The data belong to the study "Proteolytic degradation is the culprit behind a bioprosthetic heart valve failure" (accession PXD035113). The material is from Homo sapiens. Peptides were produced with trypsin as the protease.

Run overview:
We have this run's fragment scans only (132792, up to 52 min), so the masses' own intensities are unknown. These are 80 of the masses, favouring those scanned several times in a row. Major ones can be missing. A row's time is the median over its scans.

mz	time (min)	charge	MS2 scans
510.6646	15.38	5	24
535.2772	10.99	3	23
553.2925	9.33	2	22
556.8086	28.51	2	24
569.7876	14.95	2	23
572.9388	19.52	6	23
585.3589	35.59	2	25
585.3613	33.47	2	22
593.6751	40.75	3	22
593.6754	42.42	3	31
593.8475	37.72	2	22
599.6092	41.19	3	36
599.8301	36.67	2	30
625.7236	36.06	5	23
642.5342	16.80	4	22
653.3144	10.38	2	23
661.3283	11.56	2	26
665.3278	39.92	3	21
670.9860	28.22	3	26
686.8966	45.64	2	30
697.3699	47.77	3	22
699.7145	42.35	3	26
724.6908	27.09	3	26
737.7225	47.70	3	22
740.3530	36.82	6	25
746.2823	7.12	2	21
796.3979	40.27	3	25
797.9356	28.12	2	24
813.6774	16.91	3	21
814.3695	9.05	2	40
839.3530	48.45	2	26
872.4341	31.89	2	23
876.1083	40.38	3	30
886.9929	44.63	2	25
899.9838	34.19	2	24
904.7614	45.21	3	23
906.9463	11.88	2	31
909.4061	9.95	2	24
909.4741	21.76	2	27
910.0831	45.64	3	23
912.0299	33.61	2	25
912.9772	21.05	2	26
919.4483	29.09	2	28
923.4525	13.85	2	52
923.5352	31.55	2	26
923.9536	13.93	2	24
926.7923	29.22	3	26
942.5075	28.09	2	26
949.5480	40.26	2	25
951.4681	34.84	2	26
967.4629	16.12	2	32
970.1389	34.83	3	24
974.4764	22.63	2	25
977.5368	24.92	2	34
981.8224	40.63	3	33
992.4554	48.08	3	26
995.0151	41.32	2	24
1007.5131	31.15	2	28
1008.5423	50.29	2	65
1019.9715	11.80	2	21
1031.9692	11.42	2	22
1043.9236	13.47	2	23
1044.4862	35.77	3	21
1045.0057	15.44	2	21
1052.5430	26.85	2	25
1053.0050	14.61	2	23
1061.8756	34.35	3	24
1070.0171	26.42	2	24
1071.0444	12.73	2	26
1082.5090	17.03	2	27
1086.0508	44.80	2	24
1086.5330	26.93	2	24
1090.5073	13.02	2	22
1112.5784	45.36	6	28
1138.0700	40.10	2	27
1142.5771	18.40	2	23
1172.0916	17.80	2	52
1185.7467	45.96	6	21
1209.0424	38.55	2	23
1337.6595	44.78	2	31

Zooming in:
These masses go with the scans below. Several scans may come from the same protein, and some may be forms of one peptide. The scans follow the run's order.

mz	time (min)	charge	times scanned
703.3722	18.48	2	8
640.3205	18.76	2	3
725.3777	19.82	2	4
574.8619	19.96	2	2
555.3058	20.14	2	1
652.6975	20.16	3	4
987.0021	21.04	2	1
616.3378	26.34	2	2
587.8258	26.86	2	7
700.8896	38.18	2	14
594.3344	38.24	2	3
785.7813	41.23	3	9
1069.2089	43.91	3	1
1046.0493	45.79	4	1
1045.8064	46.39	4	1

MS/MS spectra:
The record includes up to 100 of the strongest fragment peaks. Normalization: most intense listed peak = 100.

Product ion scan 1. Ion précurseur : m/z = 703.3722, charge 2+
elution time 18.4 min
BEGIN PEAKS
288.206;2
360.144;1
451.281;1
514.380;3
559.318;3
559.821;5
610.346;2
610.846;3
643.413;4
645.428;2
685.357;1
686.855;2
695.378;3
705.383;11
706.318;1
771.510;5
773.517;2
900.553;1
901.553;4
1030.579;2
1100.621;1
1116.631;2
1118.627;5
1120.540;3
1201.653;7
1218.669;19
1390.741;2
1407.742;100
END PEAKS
Peak identities: 771.510 = y6+, 643.413 = y5+, 514.380 = y4+, 1116.631 = y9+, 288.206 = y2+, 900.553 = y7+
Leading candidate: GMTSEEKEILIR
Chance of being right: 0.90

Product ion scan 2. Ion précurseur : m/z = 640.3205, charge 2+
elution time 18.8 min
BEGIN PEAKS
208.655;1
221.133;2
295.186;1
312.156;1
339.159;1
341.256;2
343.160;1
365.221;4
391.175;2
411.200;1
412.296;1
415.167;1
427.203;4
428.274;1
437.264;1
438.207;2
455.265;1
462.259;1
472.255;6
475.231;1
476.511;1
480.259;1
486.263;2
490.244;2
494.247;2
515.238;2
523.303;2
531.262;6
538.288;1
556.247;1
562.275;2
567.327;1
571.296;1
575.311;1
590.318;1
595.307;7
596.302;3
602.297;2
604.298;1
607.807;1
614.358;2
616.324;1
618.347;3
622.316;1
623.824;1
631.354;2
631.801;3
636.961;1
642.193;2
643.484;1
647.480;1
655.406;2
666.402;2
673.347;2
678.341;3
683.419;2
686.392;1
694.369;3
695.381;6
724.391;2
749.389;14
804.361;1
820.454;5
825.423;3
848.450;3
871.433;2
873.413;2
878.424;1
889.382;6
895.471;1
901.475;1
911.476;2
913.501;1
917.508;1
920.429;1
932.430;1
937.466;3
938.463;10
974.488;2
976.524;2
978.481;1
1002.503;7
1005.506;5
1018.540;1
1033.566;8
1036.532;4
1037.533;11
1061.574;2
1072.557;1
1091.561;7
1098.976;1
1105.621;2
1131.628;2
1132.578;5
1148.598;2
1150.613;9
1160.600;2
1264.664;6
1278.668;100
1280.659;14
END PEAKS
Peak identities: 749.389 = y7+, 1091.561 = y10+, 1002.503 = b10+, 531.262 = b5+, 848.450 = y8+, 631.801 = p-NH3++, 678.341 = y6+, 1148.598 = y11+, 602.297 = b6+, 415.167 = b4-NH3+, 480.259 = y9-NH3++
Leading candidate: MGDKVASEALMK
Chance of being right: 0.65
Close rivals: something unlisted (confidence 0.35)

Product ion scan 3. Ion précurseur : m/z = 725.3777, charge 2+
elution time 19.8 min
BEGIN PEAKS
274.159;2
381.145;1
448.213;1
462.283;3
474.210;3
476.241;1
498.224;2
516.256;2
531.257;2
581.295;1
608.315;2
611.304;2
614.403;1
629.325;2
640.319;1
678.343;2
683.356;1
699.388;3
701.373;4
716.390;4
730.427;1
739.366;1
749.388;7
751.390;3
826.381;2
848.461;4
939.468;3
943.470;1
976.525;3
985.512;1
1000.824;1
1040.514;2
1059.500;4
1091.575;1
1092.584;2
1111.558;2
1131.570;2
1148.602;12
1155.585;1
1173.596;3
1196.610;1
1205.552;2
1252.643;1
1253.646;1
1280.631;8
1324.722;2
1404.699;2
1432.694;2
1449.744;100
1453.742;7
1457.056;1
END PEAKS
Peak identities: 1449.744 = p+, 1148.602 = y11+, 749.388 = y7+, 848.461 = y8+, 1059.500 = b10+, 701.373 = b6+, 474.210 = b4+, 462.283 = y4+, 1131.570 = y11-NH3+, 678.343 = y6+, 274.159 = a2+, 1092.584 = y10+ isotope, 640.319 = y12++, 1155.585 = b11-NH3+, 1091.575 = y10+, 683.356 = b6-H2O+
Leading candidate: [Carbamidomethyl]-IMGDKVASEALMK
Chance of being right: 0.85
Close rivals: something unlisted (confidence 0.15)

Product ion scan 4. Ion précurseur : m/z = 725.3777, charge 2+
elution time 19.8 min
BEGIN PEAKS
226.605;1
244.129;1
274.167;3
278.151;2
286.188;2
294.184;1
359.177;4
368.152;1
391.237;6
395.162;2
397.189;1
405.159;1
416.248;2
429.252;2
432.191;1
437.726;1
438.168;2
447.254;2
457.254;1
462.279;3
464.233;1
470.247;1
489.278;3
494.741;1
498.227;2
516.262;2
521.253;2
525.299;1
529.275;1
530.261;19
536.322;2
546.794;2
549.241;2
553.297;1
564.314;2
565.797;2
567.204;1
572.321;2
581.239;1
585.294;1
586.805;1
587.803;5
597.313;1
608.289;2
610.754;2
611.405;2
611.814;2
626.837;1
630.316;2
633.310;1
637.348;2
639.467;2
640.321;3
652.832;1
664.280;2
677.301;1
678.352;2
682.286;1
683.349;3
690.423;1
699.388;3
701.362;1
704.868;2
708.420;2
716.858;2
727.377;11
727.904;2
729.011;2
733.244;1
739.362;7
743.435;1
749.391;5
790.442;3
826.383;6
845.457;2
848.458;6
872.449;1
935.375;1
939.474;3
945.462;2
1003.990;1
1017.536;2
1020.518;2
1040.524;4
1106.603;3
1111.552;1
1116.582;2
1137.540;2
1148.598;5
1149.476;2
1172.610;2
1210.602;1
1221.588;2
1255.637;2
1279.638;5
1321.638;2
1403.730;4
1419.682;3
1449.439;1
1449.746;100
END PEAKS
The same precursor as scan 3 and at about the same time. Recurring here: that scan's b6+, y4+, y6+, y7+, y8+, y11+ and y12++.
Peak identities: 1449.746 = p+, 530.261 = b10++, 848.458 = y8+, 391.237 = y3+, 749.391 = y7+, 1148.598 = y11+, 1279.638 = y12+, 359.177 = b3+, 462.279 = y4+, 640.321 = y12++, 683.349 = b6-H2O+, 278.151 = y2+, 565.797 = y11-H2O++, 678.352 = y6+, 521.253 = b10-H2O++, 716.858 = p-NH3++, 1172.610 = b11+, 432.191 = int(MGDK), 494.741 = b9++, 701.362 = b6+, 586.805 = b11++
Leading candidate: [Carbamidomethyl]-IMGDKVASEALMK
Chance of being right: 0.90

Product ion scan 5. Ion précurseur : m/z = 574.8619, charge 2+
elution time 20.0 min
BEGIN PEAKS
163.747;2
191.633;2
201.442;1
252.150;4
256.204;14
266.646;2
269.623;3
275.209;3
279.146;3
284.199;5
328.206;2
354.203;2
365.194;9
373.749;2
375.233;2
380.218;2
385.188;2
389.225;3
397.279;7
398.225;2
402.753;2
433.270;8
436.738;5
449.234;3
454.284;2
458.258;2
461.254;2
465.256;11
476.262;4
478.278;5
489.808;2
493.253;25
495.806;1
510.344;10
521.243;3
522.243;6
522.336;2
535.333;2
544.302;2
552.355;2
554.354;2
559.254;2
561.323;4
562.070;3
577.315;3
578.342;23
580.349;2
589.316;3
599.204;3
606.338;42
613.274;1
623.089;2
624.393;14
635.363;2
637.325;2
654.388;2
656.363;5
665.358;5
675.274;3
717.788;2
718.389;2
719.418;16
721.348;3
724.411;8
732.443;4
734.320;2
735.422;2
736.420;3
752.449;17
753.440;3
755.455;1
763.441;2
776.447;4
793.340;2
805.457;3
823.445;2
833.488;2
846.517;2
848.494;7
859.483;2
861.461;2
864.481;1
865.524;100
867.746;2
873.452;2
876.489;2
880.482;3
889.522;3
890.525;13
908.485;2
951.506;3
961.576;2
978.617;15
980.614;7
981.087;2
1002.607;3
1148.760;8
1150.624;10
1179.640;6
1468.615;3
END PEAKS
Peak identities: 865.524 = y7+, 493.253 = int(LQNH), 752.449 = y6+, 978.617 = y8+, 256.204 = a2+, 624.393 = y5+, 510.344 = y4+, 365.194 = int(NHI), 433.270 = y7++, 397.279 = b3+, 848.494 = y7-NH3+, 284.199 = b2+, 478.278 = int(NHIL), 776.447 = b6+, 889.522 = b7+, 1002.607 = b8+, 961.576 = y8-NH3+, 380.218 = b6-NH3++, 735.422 = y6-NH3+, 489.808 = y8++
Leading candidate: [Carbamidomethyl]-LILQNHILK
Chance of being right: 0.75
Close rivals: something unlisted (confidence 0.25)

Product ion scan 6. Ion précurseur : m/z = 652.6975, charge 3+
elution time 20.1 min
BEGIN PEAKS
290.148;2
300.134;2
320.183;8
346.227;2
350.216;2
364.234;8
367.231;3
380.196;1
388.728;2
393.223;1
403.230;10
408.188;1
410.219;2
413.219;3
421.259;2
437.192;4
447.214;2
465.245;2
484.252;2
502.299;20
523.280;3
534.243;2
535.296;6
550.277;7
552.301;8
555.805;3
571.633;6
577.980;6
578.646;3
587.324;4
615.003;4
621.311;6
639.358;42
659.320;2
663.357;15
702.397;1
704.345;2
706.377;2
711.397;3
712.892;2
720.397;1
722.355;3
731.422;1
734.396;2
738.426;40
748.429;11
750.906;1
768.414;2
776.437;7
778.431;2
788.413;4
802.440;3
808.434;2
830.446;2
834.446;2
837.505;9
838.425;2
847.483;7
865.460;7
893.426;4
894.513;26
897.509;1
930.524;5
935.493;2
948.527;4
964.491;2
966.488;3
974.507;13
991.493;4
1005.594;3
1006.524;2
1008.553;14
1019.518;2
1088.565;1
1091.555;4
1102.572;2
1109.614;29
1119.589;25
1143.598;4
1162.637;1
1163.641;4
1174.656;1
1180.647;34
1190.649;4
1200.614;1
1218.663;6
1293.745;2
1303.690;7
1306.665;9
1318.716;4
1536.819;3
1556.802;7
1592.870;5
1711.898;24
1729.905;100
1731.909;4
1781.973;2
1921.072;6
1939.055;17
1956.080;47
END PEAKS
Peak identities: 1729.905 = y16+, 1956.080 = p+, 639.358 = y5+, 738.426 = y6+, 1180.647 = y11+, 1109.614 = y10+, 894.513 = y8+, 1119.589 = b11+, 1711.898 = y16-H2O+, 502.299 = y4+, 663.357 = b6+, 1008.553 = y9+, 403.230 = y3+, 837.505 = y7+, 320.183 = y5++, 364.234 = b3+, 865.460 = y16++, 847.483 = b8+, 776.437 = b7+, 1218.663 = b12+, 535.296 = b5+, 930.524 = b9-H2O+, 1592.870 = y15+, 615.003 = y17+++, 437.192 = int(HGNQ), 948.527 = b9+, 788.413 = y15-NH3++, 523.280 = b10-NH3++, 1536.819 = b15-NH3+, 711.397 = y13++, 1293.745 = y12+, 421.259 = b4+, 465.245 = int(HVID), 768.414 = y14++, 346.227 = b3-H2O+, 388.728 = b7++, 1102.572 = b11-NH3+, 1781.973 = b17+, 350.216 = int(HVI), 290.148 = y2+, 830.446 = b8-NH3+, 702.397 = y13-H2O++, 1162.637 = y11-H2O+, 393.223 = int(GVVH)
Leading candidate: IIHGNQIATNGVVHVIDR
Chance of being right: 0.99

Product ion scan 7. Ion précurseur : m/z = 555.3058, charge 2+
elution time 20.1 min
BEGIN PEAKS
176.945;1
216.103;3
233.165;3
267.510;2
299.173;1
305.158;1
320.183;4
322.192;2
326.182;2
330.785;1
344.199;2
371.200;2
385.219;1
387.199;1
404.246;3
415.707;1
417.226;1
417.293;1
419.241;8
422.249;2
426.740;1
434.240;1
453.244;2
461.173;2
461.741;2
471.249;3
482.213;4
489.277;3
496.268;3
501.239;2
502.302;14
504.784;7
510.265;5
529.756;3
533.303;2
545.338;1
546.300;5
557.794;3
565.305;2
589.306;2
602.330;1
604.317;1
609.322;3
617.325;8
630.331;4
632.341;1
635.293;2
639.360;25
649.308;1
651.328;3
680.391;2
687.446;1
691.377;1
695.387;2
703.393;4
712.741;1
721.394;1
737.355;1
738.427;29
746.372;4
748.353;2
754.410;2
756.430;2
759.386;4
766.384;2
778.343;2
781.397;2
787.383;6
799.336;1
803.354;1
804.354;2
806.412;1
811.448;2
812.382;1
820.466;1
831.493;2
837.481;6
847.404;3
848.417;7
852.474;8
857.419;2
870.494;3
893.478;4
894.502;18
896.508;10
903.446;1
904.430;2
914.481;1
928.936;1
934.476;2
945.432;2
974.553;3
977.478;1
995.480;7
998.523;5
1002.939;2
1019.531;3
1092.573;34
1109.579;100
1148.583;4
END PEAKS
Compared with scan 6, the neutral mass is about 846.47 Da lighter. Recurring here: that scan's y4+, y5+, y5++, y6+ and y8+.
Peak identities: 738.427 = y6+, 639.360 = y5+, 894.502 = y8+, 502.302 = y4+, 504.784 = y9++, 837.481 = y7+, 546.300 = p-H2O++, 320.183 = y5++, 471.249 = b5+, 496.268 = y9-NH3++, 453.244 = b5-H2O+, 820.466 = b8+, 385.219 = y3-H2O+, 721.394 = y6-NH3+
Leading candidate: TNGVVHVIDR
Chance of being right: 0.99

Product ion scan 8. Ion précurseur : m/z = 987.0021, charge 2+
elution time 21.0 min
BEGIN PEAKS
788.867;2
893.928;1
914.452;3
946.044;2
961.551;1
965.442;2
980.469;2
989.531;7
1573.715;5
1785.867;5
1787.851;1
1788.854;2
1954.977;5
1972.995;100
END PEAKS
Peak identities: 1972.995 = p+
Leading candidate: SKESDIMTTNGVIHVVDK
Chance of being right: 0.60
Close rivals: something unlisted (confidence 0.40)

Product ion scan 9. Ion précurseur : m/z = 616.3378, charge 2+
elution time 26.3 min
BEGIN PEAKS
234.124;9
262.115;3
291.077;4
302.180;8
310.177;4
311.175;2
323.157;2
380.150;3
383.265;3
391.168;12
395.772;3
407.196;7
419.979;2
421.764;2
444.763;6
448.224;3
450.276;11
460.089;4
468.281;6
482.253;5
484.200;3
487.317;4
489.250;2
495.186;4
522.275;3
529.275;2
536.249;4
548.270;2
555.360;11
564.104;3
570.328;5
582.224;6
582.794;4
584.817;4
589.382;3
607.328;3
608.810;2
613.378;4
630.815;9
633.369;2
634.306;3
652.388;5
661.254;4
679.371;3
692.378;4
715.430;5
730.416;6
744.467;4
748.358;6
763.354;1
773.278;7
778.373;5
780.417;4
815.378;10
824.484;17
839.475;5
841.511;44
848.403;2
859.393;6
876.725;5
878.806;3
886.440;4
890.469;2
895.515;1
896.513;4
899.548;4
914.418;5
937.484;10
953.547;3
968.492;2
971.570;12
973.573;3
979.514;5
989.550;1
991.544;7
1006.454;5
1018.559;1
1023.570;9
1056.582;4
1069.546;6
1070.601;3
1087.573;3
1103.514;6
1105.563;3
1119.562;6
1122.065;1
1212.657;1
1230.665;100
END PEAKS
Peak identities: 841.511 = y8+, 824.484 = y8-NH3+, 391.168 = b3+, 234.124 = a2+, 859.393 = b8+, 744.467 = y7+, 487.317 = y4+, 262.115 = b2+, 607.328 = p-H2O++, 953.547 = y9-NH3+
Leading candidate: [Carbamidomethyl]-GFEPGVTNILK
Chance of being right: 0.45
Close rivals: something unlisted (confidence 0.55)

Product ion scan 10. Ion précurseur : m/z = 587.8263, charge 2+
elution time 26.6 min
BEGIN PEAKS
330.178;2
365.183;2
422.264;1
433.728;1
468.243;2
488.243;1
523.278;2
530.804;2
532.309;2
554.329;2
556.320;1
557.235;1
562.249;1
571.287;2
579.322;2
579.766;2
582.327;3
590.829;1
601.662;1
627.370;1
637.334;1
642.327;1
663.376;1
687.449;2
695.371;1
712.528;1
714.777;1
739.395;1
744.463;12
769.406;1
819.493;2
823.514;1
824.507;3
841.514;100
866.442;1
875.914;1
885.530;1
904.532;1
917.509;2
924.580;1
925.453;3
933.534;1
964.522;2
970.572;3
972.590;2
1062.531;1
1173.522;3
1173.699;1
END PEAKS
Peak identities: 841.514 = y8+, 744.463 = y7+, 970.572 = y9+, 582.327 = int(PGVTNI), 579.322 = p-NH3++, 687.449 = y6+, 823.514 = y8-H2O+
Leading candidate: GFEPGVTNILK
Chance of being right: 0.90

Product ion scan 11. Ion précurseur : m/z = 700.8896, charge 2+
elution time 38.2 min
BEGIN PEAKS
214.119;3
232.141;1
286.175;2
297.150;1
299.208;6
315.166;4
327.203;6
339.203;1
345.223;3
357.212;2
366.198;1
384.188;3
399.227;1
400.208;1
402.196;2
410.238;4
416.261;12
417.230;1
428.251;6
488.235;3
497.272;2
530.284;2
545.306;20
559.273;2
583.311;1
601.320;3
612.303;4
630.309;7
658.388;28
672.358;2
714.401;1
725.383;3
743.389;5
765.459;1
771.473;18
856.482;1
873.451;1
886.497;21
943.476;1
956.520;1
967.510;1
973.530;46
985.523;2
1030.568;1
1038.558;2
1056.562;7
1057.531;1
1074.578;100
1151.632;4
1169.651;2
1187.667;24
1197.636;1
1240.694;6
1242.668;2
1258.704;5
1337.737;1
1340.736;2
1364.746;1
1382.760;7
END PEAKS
Peak identities: 1074.578 = y10+, 973.530 = y9+, 658.388 = y6+, 1187.667 = y11+, 886.497 = y8+, 545.306 = y5+, 771.473 = y7+, 416.261 = y4+, 1056.562 = b11+, 630.309 = b7+, 1240.694 = y12-H2O+, 299.208 = a4+, 428.251 = b5+, 327.203 = b4+, 1258.704 = y12+, 743.389 = b8+, 1151.632 = b12-H2O+, 410.238 = b5-H2O+, 612.303 = b7-H2O+, 214.119 = b3+, 345.223 = y3+, 725.383 = b8-H2O+, 1038.558 = b11-H2O+, 357.212 = int(AAIT), 1169.651 = b12+, 286.175 = int(AIT), 497.272 = b6-H2O+, 985.523 = b10+, 967.510 = b10-H2O+, 856.482 = b9+, 232.141 = y2+
Leading candidate: AAAITSDILEALGR
Chance of being right: 0.99

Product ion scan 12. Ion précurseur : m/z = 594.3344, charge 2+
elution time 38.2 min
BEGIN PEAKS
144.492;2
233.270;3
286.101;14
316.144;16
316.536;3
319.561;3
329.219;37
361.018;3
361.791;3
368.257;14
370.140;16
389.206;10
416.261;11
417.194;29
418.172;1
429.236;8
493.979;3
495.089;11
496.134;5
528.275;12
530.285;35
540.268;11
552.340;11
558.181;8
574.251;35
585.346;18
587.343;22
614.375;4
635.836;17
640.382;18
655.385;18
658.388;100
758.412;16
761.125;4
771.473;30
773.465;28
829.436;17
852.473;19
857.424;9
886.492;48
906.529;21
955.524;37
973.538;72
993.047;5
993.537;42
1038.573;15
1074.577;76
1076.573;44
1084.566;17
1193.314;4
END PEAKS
Relative to scan 11, this peptide measures about 213.11 Da lighter. Recurring here: scan 11's y4+, y6+, y7+, y8+, y9+ and y10+. Moved by the same mass: that scan's b7+ to 417.194 (b4+ here), b8+ to 530.285 (b5+ here).
Peak identities: 658.388 = y6+, 1074.577 = y10+, 973.538 = y9+, 886.492 = y8+, 955.524 = y9-H2O+, 530.285 = b5+, 771.473 = y7+, 417.194 = b4+, 640.382 = y6-H2O+, 528.275 = y5-NH3+, 416.261 = y4+, 389.206 = a4+, 429.236 = int(SDIL)
Leading candidate: ITSDILEALGR
Chance of being right: 0.99

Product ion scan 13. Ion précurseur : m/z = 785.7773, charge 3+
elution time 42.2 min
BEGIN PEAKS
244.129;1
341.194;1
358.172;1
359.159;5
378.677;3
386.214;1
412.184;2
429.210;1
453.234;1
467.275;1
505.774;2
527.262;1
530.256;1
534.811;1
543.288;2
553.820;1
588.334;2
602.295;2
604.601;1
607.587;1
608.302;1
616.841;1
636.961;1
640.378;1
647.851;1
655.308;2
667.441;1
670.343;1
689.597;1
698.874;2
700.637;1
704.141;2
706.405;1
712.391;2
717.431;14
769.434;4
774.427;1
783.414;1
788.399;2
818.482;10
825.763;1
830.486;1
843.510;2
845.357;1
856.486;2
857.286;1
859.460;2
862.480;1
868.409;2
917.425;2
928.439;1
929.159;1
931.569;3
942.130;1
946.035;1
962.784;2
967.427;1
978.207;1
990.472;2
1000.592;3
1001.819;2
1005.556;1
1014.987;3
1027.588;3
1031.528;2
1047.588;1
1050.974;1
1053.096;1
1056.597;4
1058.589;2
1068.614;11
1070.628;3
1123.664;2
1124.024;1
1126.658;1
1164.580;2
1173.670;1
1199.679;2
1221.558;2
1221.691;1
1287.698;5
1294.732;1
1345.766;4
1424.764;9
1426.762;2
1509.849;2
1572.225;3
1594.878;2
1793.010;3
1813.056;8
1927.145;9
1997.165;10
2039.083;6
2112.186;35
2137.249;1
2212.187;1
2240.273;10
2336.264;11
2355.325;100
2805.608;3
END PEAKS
Peak identities: none made
Leading candidate: no confident match

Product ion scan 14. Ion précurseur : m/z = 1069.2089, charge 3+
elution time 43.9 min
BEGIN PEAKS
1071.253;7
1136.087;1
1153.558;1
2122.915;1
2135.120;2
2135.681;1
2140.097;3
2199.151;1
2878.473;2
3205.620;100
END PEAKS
Peak identities: 3205.620 = p+, 1153.558 = y10+, 1136.087 = b22++
Leading candidate: AAAITSDILEALGRDGHFTLFAPTNEAFEK
Chance of being right: 0.60
Close rivals: something unlisted (confidence 0.40)

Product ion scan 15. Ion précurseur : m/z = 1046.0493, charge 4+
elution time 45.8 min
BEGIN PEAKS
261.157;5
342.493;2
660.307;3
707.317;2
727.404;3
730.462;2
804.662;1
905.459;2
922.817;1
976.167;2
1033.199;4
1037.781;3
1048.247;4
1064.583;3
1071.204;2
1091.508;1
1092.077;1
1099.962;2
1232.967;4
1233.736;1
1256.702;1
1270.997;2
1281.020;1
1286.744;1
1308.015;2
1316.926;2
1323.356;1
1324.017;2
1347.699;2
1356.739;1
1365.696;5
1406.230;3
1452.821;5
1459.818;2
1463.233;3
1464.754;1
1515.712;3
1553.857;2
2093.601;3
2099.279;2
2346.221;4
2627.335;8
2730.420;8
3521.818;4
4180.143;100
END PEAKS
Peak identities: 1452.821 = y13+, 261.157 = y2+, 3521.818 = y32+, 1463.233 = b27++, 660.307 = b6+, 1553.857 = y14+, 1071.204 = b30+++, 1256.702 = y11+
Leading candidate: SKESDIMTTN[Deamidated]GVIHVVDKLLYPADTPVGNDQLLEILNK
Chance of being right: 0.35
Close rivals: SKESDIMTTNGVIHVVDKLLYPADTPVGN[Deamidated]DQLLEILNK (confidence 0.05); SKESDIMTTNGVIHVVDKLLYPADTPVGNDQLLEILNK selected as M+1 (confidence 0.05); something unlisted (confidence 0.55)

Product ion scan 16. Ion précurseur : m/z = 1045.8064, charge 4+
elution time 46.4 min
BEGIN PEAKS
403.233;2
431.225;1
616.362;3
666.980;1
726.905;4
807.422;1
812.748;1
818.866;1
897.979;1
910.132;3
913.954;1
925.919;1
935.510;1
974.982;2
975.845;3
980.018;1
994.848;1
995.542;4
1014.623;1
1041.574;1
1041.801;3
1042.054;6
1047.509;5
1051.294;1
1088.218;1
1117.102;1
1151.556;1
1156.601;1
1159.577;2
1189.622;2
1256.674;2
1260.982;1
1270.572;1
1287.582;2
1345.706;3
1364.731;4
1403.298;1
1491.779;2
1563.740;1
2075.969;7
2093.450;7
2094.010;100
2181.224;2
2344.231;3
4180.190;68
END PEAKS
Peak identities: 4180.190 = p+, 726.905 = y13++, 616.362 = y5+, 2344.231 = b21+, 910.132 = b25+++, 1256.674 = y11+, 935.510 = y25+++, 913.954 = b17++
Leading candidate: SKESDIMTTNGVIHVVDKLLYPADTPVGNDQLLEILNK
Chance of being right: 0.60
Close rivals: something unlisted (confidence 0.40)

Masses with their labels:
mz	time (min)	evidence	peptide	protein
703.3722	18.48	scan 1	GMTSEEKEILIR	POSTN
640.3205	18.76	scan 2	MGDKVASEALMK (uncertain)	POSTN, if the peptide is right
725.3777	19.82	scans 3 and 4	[Carbamidomethyl]-IMGDKVASEALMK	POSTN
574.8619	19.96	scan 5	[Carbamidomethyl]-LILQNHILK (uncertain)	POSTN, if the peptide is right
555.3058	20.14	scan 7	TNGVVHVIDR	POSTN
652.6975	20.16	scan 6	IIHGNQIATNGVVHVIDR	POSTN
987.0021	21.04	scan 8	SKESDIMTTNGVIHVVDK (uncertain)	POSTN, if the peptide is right
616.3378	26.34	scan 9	[Carbamidomethyl]-GFEPGVTNILK (only a guess)	POSTN, if the peptide is right
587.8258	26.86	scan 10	GFEPGVTNILK	POSTN
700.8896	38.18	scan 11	AAAITSDILEALGR	POSTN
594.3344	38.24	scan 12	ITSDILEALGR	POSTN
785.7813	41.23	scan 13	unknown	-
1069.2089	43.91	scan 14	AAAITSDILEALGRDGHFTLFAPTNEAFEK (uncertain)	POSTN, if the peptide is right
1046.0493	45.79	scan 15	SKESDIMTTN[Deamidated]GVIHVVDKLLYPADTPVGNDQLLEILNK (only a guess)	POSTN, if the peptide is right
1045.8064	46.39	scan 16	SKESDIMTTNGVIHVVDKLLYPADTPVGNDQLLEILNK (uncertain)	POSTN, if the peptide is right

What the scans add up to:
- Scans 1, 3, 4, 6, 7, 10, 11 and 12: 7 peptides of Periostin (POSTN, Q15063). These scans cover residues 211-228, 252-265, 290-302, 543-554 and 576-586 of its 836 residues. Scans 2, 5, 8, 9, 14, 15 and 16 may belong here too.